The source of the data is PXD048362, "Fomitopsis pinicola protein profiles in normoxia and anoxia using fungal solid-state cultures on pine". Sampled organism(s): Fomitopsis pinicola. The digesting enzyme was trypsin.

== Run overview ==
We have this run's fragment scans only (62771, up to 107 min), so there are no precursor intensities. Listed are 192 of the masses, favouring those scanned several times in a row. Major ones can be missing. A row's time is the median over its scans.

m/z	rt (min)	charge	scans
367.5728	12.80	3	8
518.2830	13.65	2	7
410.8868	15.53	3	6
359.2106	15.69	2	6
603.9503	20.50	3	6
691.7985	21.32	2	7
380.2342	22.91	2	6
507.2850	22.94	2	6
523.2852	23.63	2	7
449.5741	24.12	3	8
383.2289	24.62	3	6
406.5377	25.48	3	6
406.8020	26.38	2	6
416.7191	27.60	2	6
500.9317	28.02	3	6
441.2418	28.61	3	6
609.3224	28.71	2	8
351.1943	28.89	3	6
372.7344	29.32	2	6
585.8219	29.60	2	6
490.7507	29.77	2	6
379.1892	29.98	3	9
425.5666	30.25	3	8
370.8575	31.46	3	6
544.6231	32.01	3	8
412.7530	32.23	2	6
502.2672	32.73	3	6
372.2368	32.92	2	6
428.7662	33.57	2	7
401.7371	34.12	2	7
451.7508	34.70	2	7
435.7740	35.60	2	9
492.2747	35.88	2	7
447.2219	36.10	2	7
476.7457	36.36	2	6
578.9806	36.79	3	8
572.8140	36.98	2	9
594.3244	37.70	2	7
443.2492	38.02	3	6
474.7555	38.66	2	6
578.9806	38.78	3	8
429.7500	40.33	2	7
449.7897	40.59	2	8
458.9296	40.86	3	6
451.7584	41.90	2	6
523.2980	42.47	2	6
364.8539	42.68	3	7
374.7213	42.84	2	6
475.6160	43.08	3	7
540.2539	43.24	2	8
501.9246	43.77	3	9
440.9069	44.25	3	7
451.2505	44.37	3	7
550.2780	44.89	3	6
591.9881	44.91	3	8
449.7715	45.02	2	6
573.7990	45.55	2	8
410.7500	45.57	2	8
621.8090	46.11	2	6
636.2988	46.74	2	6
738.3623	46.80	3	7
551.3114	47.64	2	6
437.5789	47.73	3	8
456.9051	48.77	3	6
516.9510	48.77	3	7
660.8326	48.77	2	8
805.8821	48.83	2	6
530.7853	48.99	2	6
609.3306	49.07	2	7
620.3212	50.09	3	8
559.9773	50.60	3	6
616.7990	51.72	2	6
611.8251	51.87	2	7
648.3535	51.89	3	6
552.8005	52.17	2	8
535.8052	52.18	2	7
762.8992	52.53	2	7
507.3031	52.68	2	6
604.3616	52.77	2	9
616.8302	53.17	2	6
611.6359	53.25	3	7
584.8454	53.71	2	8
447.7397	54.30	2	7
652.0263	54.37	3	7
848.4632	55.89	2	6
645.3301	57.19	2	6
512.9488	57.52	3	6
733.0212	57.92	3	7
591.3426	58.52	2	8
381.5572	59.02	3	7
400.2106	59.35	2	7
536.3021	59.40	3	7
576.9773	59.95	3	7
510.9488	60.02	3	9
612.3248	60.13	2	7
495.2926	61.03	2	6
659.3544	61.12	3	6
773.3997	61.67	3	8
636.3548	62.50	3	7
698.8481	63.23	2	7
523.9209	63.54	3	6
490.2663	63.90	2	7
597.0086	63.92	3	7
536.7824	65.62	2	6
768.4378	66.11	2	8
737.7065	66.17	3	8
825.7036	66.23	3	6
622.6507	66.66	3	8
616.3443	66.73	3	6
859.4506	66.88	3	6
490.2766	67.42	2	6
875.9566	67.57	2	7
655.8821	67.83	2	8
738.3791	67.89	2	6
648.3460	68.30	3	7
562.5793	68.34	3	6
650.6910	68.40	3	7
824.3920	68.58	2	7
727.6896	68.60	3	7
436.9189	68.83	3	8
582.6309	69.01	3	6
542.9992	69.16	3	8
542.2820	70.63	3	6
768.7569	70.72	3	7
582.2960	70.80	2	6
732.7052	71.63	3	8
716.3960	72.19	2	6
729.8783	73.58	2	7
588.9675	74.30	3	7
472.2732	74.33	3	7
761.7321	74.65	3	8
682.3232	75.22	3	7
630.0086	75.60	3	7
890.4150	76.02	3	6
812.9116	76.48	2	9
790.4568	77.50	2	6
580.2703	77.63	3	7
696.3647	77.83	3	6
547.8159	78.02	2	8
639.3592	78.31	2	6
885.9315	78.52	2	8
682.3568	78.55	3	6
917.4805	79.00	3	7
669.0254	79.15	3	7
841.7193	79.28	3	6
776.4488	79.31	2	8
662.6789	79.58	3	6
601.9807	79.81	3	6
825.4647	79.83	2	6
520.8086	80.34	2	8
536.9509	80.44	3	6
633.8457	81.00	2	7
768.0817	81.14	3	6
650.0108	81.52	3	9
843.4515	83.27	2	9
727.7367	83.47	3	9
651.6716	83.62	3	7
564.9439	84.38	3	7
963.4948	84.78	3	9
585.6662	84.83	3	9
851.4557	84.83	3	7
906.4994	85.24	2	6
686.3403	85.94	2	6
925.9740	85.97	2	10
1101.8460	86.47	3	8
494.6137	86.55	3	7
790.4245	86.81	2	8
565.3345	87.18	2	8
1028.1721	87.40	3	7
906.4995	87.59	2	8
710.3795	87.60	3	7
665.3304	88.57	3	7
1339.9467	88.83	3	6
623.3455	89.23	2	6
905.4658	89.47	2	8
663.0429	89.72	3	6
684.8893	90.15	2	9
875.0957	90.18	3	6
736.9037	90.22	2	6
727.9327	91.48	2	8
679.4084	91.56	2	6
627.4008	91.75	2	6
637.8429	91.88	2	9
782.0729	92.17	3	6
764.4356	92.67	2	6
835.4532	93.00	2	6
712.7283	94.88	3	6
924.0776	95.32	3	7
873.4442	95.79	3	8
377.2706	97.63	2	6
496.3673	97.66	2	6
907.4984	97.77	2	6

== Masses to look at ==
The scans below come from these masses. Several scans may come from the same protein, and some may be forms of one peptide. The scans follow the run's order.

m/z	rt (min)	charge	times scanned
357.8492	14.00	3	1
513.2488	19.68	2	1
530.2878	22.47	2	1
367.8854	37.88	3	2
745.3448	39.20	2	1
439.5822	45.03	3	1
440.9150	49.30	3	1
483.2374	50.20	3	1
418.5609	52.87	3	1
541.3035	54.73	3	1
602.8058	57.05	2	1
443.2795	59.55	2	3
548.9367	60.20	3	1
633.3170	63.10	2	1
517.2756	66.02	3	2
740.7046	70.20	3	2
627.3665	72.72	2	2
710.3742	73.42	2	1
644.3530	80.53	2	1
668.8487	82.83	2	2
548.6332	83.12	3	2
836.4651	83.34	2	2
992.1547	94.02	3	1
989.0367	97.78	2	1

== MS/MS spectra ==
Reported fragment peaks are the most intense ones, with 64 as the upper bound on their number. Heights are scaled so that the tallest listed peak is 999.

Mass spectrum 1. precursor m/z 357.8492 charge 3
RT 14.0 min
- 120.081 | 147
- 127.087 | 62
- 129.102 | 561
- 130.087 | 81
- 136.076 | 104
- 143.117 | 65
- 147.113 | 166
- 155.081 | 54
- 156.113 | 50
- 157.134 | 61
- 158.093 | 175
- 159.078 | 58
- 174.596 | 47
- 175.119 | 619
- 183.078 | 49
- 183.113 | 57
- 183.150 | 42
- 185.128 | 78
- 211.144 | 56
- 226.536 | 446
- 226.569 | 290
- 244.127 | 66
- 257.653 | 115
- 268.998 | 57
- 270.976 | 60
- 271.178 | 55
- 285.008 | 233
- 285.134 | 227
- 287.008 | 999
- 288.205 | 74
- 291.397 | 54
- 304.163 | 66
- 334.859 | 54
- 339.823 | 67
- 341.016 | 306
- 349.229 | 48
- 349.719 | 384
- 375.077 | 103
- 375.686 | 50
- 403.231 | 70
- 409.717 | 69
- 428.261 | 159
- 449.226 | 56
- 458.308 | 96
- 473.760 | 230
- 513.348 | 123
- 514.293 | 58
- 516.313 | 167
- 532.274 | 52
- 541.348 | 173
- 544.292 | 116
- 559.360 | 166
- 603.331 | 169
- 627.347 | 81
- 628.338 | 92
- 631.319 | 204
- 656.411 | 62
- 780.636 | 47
Putative IDs: unknown

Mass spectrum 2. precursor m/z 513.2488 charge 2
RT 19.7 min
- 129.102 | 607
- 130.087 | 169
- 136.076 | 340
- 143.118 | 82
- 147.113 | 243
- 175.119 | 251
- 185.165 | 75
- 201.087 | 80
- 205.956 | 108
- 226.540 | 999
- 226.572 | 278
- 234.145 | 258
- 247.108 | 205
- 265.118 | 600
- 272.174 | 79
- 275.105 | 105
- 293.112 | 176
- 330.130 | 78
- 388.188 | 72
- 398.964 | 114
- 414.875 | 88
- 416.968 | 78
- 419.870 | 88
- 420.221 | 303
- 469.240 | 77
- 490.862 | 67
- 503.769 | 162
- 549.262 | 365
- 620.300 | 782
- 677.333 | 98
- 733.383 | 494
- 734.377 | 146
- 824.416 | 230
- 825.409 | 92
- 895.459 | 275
Putative IDs:
* EYLAESSAR, 0.99
From: Glycogen debranching enzyme (FOMPIDRAFT_128035, S8FR05, Fomitopsis schrenkii)
Fragment matches: 175.119 -> y1; 420.221 -> y4; 549.262 -> y5; 620.300 -> y6; 733.383 -> y7; 293.112 -> b2; 275.105 -> b2-H2O; 388.188 -> b3-H2O; 265.118 -> a2; 201.087 -> int. AE; 136.076 -> immonium Y

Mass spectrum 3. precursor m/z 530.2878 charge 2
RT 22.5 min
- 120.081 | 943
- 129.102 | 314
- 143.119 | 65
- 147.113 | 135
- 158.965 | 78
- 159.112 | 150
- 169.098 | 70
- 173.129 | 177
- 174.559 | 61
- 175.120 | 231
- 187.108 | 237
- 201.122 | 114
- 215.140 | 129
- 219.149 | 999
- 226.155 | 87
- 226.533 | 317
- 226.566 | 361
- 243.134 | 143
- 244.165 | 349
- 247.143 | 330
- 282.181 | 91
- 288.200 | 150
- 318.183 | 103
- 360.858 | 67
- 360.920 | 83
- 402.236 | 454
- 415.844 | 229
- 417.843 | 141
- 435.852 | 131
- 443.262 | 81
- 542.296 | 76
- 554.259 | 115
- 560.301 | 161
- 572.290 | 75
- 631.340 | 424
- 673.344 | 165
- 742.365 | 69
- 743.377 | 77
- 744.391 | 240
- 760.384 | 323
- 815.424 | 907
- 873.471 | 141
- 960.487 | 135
Putative IDs:
* VSLEAGTPASK, 0.99
From: Glycogen debranching enzyme (FOMPIDRAFT_128035, S8FR05, Fomitopsis schrenkii)
Fragment matches: 147.113 -> y1; 402.236 -> y4; 560.301 -> y6; 631.340 -> y7; 760.384 -> y8; 873.471 -> y9; 187.108 -> b2; 129.102 -> y1-H2O; 542.296 -> y6-H2O; 742.365 -> y8-H2O; 169.098 -> b2-H2O; 282.181 -> b3-H2O; 159.112 -> a2
Looks chimeric with: FVAATEAGAPK [z=2] - 244.165 -> y2; 247.143 -> b2; 318.183 -> b3; 443.262 -> y5; 744.391 -> y8; 815.424 -> y9

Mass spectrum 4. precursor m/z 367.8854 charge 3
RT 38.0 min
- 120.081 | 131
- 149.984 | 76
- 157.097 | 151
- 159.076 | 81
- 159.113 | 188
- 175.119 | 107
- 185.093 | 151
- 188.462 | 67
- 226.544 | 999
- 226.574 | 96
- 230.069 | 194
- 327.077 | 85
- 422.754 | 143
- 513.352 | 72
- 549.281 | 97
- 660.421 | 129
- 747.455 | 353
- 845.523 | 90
Putative IDs:
* ASVPSFLRPK, 0.99
From: Glycogen debranching enzyme (FOMPIDRAFT_128035, S8FR05, Fomitopsis schrenkii)
Fragment matches: 513.352 -> y4; 660.421 -> y5; 747.455 -> y6; 422.754 -> y7²⁺; 159.076 -> b2; 120.081 -> immonium F

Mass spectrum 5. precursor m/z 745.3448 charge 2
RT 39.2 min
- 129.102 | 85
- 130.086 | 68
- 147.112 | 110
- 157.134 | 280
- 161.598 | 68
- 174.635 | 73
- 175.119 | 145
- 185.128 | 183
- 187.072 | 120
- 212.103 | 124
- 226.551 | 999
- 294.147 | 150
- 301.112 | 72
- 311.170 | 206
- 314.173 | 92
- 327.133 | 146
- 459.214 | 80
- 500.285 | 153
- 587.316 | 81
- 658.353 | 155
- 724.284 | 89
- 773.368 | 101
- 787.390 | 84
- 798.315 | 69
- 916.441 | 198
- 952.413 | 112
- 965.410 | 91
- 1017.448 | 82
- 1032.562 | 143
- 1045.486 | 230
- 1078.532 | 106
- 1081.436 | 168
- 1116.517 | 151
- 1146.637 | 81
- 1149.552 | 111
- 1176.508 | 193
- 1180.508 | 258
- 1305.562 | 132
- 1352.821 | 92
Putative IDs:
* AIEMEEEASPVER, 0.99
From: Serine/threonine-protein phosphatase (FOMPIDRAFT_1166237, S8DXJ3, Fomitopsis schrenkii)
Fragment matches: 175.119 -> y1; 500.285 -> y4; 587.316 -> y5; 658.353 -> y6; 787.390 -> y7; 916.441 -> y8; 1045.486 -> y9; 1176.508 -> y10; 1305.562 -> y11; 185.128 -> b2; 314.173 -> b3; 157.134 -> a2

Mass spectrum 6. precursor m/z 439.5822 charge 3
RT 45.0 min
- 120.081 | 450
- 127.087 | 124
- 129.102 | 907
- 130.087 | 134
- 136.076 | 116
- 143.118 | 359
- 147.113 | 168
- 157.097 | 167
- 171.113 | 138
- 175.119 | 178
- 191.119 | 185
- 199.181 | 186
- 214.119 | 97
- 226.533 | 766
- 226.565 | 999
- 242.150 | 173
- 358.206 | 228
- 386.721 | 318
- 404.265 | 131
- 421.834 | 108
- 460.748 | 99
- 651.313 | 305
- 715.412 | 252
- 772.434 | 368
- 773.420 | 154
Putative IDs:
* GVGIAFGPDVTKR, 0.99
From: Serine/threonine-protein phosphatase (FOMPIDRAFT_1166237, S8DXJ3, Fomitopsis schrenkii)
Fragment matches: 175.119 -> y1; 404.265 -> y3; 715.412 -> y6; 358.206 -> y6²⁺; 772.434 -> y7; 386.721 -> y7²⁺; 157.097 -> b2; 214.119 -> b3; 129.102 -> a2; 143.118 -> int. GI-CO; 171.113 -> int. GI; 242.150 -> int. GIA; 120.081 -> immonium F

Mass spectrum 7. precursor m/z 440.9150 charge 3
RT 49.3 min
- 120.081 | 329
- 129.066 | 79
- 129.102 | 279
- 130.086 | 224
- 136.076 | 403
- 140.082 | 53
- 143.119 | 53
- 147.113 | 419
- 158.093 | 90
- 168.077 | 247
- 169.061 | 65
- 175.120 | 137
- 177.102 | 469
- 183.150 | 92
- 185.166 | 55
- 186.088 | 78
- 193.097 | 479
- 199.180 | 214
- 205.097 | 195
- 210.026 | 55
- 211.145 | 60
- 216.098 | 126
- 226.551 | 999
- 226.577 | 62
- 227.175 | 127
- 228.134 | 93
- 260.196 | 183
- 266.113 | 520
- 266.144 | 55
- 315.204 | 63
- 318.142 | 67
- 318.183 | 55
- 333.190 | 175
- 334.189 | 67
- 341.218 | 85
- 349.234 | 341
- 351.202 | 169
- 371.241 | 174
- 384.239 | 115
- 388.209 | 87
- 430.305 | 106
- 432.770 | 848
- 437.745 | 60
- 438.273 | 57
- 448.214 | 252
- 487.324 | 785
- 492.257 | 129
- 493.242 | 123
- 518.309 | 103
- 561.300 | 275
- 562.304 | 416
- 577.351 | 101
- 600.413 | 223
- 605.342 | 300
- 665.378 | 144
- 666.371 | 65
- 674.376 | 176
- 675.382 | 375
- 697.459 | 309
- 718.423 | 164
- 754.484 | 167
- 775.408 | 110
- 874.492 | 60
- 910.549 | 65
Putative IDs:
* GYLLVAHTAFTK, 0.85
* anything else, 0.15
From: Glycogen debranching enzyme (FOMPIDRAFT_128035, S8FR05, Fomitopsis schrenkii)
Fragment matches: 147.113 -> y1; 775.408 -> y7; 388.209 -> y7²⁺; 874.492 -> y8; 437.745 -> y8²⁺; 129.102 -> y1-H2O; 130.086 -> y1-NH3; 193.097 -> a2; 120.081 -> immonium F; 136.076 -> immonium Y
Looks chimeric with: GFLLDSAR [z=2] - 175.120 -> y1; 205.097 -> b2; 318.183 -> b3; 333.190 -> y3; 448.214 -> y4; 561.300 -> y5

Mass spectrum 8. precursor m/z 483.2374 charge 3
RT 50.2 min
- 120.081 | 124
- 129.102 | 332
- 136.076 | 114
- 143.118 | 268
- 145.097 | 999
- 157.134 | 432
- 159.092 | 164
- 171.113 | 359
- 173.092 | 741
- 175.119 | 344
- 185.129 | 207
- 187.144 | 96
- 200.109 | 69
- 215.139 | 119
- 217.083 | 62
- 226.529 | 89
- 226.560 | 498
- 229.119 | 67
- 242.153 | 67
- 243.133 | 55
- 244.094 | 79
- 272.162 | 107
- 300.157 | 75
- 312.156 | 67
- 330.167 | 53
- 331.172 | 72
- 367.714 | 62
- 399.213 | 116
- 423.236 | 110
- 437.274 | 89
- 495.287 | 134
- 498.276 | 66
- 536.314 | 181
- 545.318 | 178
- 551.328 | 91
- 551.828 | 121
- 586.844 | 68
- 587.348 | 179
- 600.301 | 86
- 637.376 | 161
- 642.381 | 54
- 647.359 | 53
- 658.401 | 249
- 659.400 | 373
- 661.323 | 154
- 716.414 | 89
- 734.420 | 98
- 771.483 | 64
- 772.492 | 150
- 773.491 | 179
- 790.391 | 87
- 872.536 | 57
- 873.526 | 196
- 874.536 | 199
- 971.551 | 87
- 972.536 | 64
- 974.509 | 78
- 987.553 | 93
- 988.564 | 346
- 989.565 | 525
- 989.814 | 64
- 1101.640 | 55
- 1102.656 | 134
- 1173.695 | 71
Putative IDs:
* EGTWALEYVHSR, 0.90
From: Glycogen debranching enzyme (FOMPIDRAFT_128035, S8FR05, Fomitopsis schrenkii)
Fragment matches: 175.119 -> y1; 399.213 -> y3; 200.109 -> y3²⁺; 498.276 -> y4; 331.172 -> y5²⁺; 790.391 -> y6; 974.509 -> y8; 136.076 -> immonium Y; 159.092 -> immonium W

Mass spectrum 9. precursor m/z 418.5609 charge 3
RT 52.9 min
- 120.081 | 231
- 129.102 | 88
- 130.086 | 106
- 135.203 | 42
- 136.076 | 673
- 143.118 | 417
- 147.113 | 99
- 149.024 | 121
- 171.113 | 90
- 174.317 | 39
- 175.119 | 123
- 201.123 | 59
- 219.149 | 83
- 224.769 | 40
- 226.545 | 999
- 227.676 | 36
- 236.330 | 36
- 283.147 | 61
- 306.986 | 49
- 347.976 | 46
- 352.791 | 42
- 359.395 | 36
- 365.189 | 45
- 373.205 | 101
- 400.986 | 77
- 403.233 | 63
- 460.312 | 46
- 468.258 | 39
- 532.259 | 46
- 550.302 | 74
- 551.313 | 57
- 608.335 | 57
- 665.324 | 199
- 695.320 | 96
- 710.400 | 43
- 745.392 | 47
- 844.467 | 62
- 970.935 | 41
Putative IDs:
* YFVVHGGLFSK, 0.99
From: Serine/threonine-protein phosphatase (FOMPIDRAFT_1166237, S8DXJ3, Fomitopsis schrenkii)
Fragment matches: 147.113 -> y1; 551.313 -> y5; 608.335 -> y6; 745.392 -> y7; 373.205 -> y7²⁺; 844.467 -> y8; 129.102 -> y1-H2O; 130.086 -> y1-NH3; 283.147 -> a2; 365.189 -> int. HGGL; 120.081 -> immonium F; 136.076 -> immonium Y

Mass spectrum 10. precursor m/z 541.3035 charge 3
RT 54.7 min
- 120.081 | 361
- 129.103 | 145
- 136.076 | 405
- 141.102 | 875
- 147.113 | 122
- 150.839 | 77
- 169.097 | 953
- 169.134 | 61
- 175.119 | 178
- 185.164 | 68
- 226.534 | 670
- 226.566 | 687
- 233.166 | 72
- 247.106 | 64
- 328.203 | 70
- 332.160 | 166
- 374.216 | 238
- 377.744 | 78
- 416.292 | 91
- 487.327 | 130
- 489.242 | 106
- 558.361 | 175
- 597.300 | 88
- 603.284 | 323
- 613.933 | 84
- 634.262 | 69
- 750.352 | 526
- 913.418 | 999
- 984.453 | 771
Putative IDs:
* KFGTYVDGPVAAGLVK, 0.90
From: Glycogen debranching enzyme (FOMPIDRAFT_128035, S8FR05, Fomitopsis schrenkii)
Fragment matches: 147.113 -> y1; 416.292 -> y4; 487.327 -> y5; 558.361 -> y6; 377.744 -> y8²⁺; 597.300 -> b5; 129.103 -> y1-H2O; 120.081 -> immonium F; 136.076 -> immonium Y

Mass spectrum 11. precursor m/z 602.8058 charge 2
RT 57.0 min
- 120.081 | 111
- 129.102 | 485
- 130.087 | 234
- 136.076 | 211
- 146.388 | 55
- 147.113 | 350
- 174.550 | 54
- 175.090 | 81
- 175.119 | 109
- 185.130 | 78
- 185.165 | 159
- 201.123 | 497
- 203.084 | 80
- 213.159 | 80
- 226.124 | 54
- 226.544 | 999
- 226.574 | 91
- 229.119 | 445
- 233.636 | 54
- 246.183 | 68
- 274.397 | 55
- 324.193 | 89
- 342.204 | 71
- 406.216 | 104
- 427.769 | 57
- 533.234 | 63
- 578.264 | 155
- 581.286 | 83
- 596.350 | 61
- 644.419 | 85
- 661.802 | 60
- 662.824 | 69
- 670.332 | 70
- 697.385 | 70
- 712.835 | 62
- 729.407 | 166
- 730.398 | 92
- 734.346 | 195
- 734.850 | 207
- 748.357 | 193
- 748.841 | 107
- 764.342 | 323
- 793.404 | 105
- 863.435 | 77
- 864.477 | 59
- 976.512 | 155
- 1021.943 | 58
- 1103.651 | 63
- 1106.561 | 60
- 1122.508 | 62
Putative IDs:
* EVIVWGDC(cam)VK, 0.99
From: Glycogen debranching enzyme (FOMPIDRAFT_128035, S8FR05, Fomitopsis schrenkii)
Fragment matches: 147.113 -> y1; 246.183 -> y2; 406.216 -> y3; 578.264 -> y5; 764.342 -> y6; 229.119 -> b2; 342.204 -> b3; 129.102 -> y1-H2O; 130.087 -> y1-NH3; 324.193 -> b3-H2O; 201.123 -> a2

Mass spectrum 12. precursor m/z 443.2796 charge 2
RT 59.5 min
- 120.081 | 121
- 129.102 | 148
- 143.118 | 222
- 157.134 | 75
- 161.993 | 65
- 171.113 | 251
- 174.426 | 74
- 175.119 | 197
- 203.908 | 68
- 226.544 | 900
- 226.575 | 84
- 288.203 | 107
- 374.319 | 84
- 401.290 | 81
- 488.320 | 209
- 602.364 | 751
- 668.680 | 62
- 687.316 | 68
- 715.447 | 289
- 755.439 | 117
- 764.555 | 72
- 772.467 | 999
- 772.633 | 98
Putative IDs:
* LGLNSLIR, 0.99
From: Glycogen debranching enzyme (FOMPIDRAFT_128035, S8FR05, Fomitopsis schrenkii)
Fragment matches: 175.119 -> y1; 288.203 -> y2; 401.290 -> y3; 488.320 -> y4; 602.364 -> y5; 715.447 -> y6; 772.467 -> y7; 171.113 -> b2; 755.439 -> y7-NH3; 143.118 -> a2

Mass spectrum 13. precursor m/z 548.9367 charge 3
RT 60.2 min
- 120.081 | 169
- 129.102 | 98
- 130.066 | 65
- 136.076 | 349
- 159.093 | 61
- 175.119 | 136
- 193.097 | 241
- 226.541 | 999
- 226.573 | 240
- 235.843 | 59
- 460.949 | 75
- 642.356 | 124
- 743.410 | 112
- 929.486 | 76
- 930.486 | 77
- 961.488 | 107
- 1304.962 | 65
Putative IDs:
* GYNMIHWTPLQER, 0.90
From: Glycogen debranching enzyme (FOMPIDRAFT_128035, S8FR05, Fomitopsis schrenkii)
Fragment matches: 175.119 -> y1; 642.356 -> y5; 743.410 -> y6; 929.486 -> y7; 193.097 -> a2; 136.076 -> immonium Y; 159.093 -> immonium W; 930.486 -> y7 M+1

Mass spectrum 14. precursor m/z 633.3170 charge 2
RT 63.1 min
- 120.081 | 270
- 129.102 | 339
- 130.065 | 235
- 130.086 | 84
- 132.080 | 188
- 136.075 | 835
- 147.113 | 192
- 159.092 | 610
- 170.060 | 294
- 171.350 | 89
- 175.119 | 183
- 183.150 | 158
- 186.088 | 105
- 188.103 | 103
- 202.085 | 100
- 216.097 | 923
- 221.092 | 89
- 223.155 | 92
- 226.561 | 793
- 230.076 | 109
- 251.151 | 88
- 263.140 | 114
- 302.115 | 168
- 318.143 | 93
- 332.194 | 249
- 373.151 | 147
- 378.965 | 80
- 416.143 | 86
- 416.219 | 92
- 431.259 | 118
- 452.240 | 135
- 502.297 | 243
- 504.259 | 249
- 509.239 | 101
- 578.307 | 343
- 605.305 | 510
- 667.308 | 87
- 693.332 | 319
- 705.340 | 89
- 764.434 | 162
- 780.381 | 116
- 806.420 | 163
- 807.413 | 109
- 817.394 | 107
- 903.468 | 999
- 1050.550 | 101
Putative IDs:
* TNFPLDGGAFAR, 0.99
From: Glycogen debranching enzyme (FOMPIDRAFT_128035, S8FR05, Fomitopsis schrenkii)
Fragment matches: 175.119 -> y1; 578.307 -> y6; 693.332 -> y7; 806.420 -> y8; 903.468 -> y9; 452.240 -> y9²⁺; 1050.550 -> y10; 216.097 -> b2; 504.259 -> y5-NH3; 188.103 -> a2; 186.088 -> int. GGA; 230.076 -> int. DGG; 120.081 -> immonium F

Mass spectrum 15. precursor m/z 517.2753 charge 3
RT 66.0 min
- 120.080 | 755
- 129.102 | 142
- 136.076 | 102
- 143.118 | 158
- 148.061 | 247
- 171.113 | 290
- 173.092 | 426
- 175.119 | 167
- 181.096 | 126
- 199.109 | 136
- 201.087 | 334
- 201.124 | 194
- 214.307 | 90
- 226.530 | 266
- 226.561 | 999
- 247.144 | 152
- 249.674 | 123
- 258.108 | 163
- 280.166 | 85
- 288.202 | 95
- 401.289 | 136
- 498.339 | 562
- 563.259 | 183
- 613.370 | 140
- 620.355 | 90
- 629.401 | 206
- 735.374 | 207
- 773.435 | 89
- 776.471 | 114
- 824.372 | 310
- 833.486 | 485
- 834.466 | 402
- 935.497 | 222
Putative IDs:
* GREGYFNIDPILR, 0.99
From: Glycogen debranching enzyme (FOMPIDRAFT_128035, S8FR05, Fomitopsis schrenkii)
Fragment matches: 175.119 -> y1; 288.202 -> y2; 401.289 -> y3; 498.339 -> y4; 249.674 -> y4²⁺; 613.370 -> y5; 563.259 -> b5; 824.372 -> b7; 120.080 -> immonium F; 136.076 -> immonium Y
Looks chimeric with: AEGFLEVIR [z=2] - 201.087 -> b2; 258.108 -> b3; 629.401 -> y5; 776.471 -> y6; 833.486 -> y7

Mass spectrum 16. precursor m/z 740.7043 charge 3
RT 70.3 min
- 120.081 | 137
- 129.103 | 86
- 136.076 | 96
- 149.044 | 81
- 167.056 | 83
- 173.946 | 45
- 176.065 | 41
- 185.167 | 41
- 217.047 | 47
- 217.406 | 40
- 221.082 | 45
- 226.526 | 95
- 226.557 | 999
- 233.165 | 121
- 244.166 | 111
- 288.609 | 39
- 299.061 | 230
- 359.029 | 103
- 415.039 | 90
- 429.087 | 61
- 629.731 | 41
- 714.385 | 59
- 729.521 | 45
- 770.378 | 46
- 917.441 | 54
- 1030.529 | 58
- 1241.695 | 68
Putative IDs:
* FIYGAHIDIPSYEINQDPK, 0.60
* anything else, 0.40
From: Glycogen debranching enzyme (FOMPIDRAFT_128035, S8FR05, Fomitopsis schrenkii), if the peptide is right
Fragment matches: 244.166 -> y2; 714.385 -> y6; 917.441 -> b8; 1030.529 -> b9; 129.103 -> y1-H2O; 233.165 -> a2; 120.081 -> immonium F; 136.076 -> immonium Y

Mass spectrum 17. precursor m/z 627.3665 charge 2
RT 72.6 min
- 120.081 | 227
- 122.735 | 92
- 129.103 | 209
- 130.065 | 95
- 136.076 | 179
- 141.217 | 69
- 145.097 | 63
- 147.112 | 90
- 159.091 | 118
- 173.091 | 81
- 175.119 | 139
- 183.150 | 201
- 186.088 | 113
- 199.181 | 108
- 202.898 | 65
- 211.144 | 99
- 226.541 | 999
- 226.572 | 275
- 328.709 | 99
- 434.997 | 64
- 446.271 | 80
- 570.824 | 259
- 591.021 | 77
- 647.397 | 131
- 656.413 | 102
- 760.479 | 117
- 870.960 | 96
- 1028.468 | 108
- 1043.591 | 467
Putative IDs:
* LPPADIPYVLR, 0.90
From: Glycogen debranching enzyme (FOMPIDRAFT_128035, S8FR05, Fomitopsis schrenkii)
Fragment matches: 175.119 -> y1; 647.397 -> y5; 760.479 -> y6; 1043.591 -> y9; 570.824 -> y10²⁺; 211.144 -> b2; 183.150 -> a2; 136.076 -> immonium Y

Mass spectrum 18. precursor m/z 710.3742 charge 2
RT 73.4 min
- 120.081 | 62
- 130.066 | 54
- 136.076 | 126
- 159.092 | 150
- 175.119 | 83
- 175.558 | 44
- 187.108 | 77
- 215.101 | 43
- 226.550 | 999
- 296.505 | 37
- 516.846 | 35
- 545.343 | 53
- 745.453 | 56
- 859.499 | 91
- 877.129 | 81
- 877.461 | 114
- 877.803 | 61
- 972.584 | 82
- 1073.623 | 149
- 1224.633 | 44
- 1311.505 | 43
Putative IDs:
* WC(cam)TLNSITGVIR, 0.99
From: Serine/threonine-protein phosphatase (FOMPIDRAFT_1166237, S8DXJ3, Fomitopsis schrenkii)
Fragment matches: 175.119 -> y1; 545.343 -> y5; 745.453 -> y7; 859.499 -> y8; 972.584 -> y9; 1073.623 -> y10; 159.092 -> immonium W

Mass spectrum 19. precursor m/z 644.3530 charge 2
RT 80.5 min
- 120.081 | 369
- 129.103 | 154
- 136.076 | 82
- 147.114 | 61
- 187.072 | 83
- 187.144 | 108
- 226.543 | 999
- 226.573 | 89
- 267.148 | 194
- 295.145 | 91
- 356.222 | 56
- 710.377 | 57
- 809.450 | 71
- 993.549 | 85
Putative IDs:
* FFAIVISEAYK, 0.90
From: Glycogen debranching enzyme (FOMPIDRAFT_128035, S8FR05, Fomitopsis schrenkii)
Fragment matches: 147.114 -> y1; 710.377 -> y6; 809.450 -> y7; 993.549 -> y9; 295.145 -> b2; 129.103 -> y1-H2O; 267.148 -> a2; 120.081 -> immonium F; 136.076 -> immonium Y

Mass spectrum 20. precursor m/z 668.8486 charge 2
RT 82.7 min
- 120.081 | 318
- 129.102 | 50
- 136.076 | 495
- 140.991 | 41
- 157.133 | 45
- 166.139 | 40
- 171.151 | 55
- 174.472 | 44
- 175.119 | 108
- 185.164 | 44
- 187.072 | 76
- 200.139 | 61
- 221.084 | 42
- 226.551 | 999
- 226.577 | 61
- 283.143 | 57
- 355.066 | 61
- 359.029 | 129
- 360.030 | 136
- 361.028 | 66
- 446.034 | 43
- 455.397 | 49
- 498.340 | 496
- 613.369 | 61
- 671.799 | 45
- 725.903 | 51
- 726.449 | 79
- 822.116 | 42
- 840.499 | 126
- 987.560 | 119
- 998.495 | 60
Relative to scan 15, the neutral mass is about 213.12 Da lighter. Recurring here: scan 15's y1, y4 and y5.
Putative IDs:
* EGYFNIDPILR, 0.99
From: Glycogen debranching enzyme (FOMPIDRAFT_128035, S8FR05, Fomitopsis schrenkii)
Fragment matches: 175.119 -> y1; 498.340 -> y4; 613.369 -> y5; 726.449 -> y6; 840.499 -> y7; 987.560 -> y8; 187.072 -> b2; 120.081 -> immonium F; 136.076 -> immonium Y

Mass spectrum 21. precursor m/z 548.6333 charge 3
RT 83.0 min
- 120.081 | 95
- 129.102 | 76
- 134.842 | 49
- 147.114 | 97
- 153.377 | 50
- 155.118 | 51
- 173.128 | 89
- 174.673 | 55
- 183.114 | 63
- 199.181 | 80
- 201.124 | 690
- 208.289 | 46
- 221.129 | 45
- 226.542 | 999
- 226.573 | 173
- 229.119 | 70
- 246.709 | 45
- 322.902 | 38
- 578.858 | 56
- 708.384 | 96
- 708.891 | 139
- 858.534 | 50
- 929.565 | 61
Putative IDs:
* DLGSDGGLAKVEELLK, 0.90
From: Glycogen debranching enzyme (FOMPIDRAFT_128035, S8FR05, Fomitopsis schrenkii)
Fragment matches: 147.114 -> y1; 858.534 -> y7; 929.565 -> y8; 578.858 -> y11²⁺; 708.384 -> y14²⁺; 229.119 -> b2; 129.102 -> y1-H2O; 201.124 -> a2; 708.891 -> y14²⁺ M+1

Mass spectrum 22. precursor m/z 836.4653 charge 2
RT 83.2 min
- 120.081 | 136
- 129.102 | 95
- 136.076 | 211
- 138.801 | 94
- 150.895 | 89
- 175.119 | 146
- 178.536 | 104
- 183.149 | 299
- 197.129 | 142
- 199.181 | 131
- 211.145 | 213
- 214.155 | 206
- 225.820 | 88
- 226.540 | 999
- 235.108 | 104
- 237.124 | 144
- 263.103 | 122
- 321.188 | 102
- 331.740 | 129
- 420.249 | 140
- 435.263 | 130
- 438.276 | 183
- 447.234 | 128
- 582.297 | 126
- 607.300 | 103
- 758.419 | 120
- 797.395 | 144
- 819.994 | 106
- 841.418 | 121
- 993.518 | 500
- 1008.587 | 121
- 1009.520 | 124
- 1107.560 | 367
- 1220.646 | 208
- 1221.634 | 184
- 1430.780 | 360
Putative IDs:
* QLPLLNPVSQPYFR, 0.99
From: GST N-terminal domain-containing protein (FOMPIDRAFT_1135907, S8DIZ0, Fomitopsis schrenkii)
Fragment matches: 175.119 -> y1; 797.395 -> y6; 993.518 -> y8; 1107.560 -> y9; 1220.646 -> y10; 1430.780 -> y12; 435.263 -> b4-NH3; 214.155 -> a2; 120.081 -> immonium F; 136.076 -> immonium Y

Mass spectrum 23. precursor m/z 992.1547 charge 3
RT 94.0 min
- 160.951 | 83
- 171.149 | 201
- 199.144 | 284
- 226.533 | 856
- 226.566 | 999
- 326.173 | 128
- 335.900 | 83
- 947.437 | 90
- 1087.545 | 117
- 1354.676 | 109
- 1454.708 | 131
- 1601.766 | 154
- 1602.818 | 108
Putative IDs:
* VVNPDLYVC(cam)AELFTGSEDTDKLFVSR, 0.60
* anything else, 0.40
From: Glycogen debranching enzyme (FOMPIDRAFT_128035, S8FR05, Fomitopsis schrenkii), if the peptide is right
Fragment matches: 1454.708 -> y13; 1601.766 -> y14; 1087.545 -> y19²⁺; 199.144 -> b2; 171.149 -> a2; 326.173 -> int. PDL

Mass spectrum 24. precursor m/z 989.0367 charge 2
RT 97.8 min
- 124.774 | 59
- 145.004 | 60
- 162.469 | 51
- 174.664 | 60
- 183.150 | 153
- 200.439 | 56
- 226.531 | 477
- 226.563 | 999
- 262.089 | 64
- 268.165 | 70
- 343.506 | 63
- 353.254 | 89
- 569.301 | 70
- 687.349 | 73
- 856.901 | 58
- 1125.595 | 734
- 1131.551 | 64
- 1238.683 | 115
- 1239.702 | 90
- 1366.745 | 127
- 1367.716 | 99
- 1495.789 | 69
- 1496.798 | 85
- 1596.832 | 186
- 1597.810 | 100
Putative IDs:
* LGPITEQLPLVETYFTR, 0.90
From: Glycogen debranching enzyme (FOMPIDRAFT_128035, S8FR05, Fomitopsis schrenkii)
Fragment matches: 687.349 -> y5; 1125.595 -> y9; 1238.683 -> y10; 1366.745 -> y11; 1495.789 -> y12; 1596.832 -> y13; 268.165 -> b3; 1496.798 -> y12 M+1

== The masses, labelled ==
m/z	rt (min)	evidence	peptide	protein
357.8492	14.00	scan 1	unassigned	-
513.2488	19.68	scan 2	EYLAESSAR	Glycogen debranching enzyme (S8FR05)
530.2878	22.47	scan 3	VSLEAGTPASK	Glycogen debranching enzyme (S8FR05)
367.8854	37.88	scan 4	ASVPSFLRPK	Glycogen debranching enzyme (S8FR05)
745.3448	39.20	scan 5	AIEMEEEASPVER	Serine/threonine-protein phosphatase (S8DXJ3)
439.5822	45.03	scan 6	GVGIAFGPDVTKR	Serine/threonine-protein phosphatase (S8DXJ3)
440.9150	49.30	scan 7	GYLLVAHTAFTK	Glycogen debranching enzyme (S8FR05)
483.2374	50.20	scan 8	EGTWALEYVHSR	Glycogen debranching enzyme (S8FR05)
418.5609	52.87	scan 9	YFVVHGGLFSK	Serine/threonine-protein phosphatase (S8DXJ3)
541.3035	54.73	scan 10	KFGTYVDGPVAAGLVK	Glycogen debranching enzyme (S8FR05)
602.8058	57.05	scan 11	EVIVWGDC(cam)VK	Glycogen debranching enzyme (S8FR05)
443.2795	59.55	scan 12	LGLNSLIR	Glycogen debranching enzyme (S8FR05)
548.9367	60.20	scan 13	GYNMIHWTPLQER	Glycogen debranching enzyme (S8FR05)
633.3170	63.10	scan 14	TNFPLDGGAFAR	Glycogen debranching enzyme (S8FR05)
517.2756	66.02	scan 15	GREGYFNIDPILR	Glycogen debranching enzyme (S8FR05)
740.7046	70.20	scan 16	FIYGAHIDIPSYEINQDPK (uncertain)	Glycogen debranching enzyme (S8FR05), if the peptide is right
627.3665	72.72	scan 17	LPPADIPYVLR	Glycogen debranching enzyme (S8FR05)
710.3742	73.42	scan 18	WC(cam)TLNSITGVIR	Serine/threonine-protein phosphatase (S8DXJ3)
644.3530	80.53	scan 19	FFAIVISEAYK	Glycogen debranching enzyme (S8FR05)
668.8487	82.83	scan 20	EGYFNIDPILR	Glycogen debranching enzyme (S8FR05)
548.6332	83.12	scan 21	DLGSDGGLAKVEELLK	Glycogen debranching enzyme (S8FR05)
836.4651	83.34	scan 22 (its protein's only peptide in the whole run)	QLPLLNPVSQPYFR	GST N-terminal domain-containing protein (S8DIZ0) (rests on one peptide)
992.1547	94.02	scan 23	VVNPDLYVC(cam)AELFTGSEDTDKLFVSR (uncertain)	Glycogen debranching enzyme (S8FR05), if the peptide is right
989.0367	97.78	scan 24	LGPITEQLPLVETYFTR	Glycogen debranching enzyme (S8FR05)

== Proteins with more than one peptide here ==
- Scans 2, 3, 4, 7, 8, 10, 11, 12, 13, 14, 15, 17, 19, 20, 21 and 24: 16 peptides of Glycogen debranching enzyme (FOMPIDRAFT_128035, S8FR05, Fomitopsis schrenkii). These scans cover residues 3-24, 30-41, 86-98, 148-169, 195-210, 359-374, 433-449, 493-502, 581-588, 762-773, 947-958 and 985-1005 of its 1523 residues. Scans 16 and 23 may belong here too.
- Scans 5, 6, 9 and 18: 4 peptides of Serine/threonine-protein phosphatase (FOMPIDRAFT_1166237, S8DXJ3, Fomitopsis schrenkii). These scans cover residues 61-73, 285-295 and 339-363 of its 436 residues.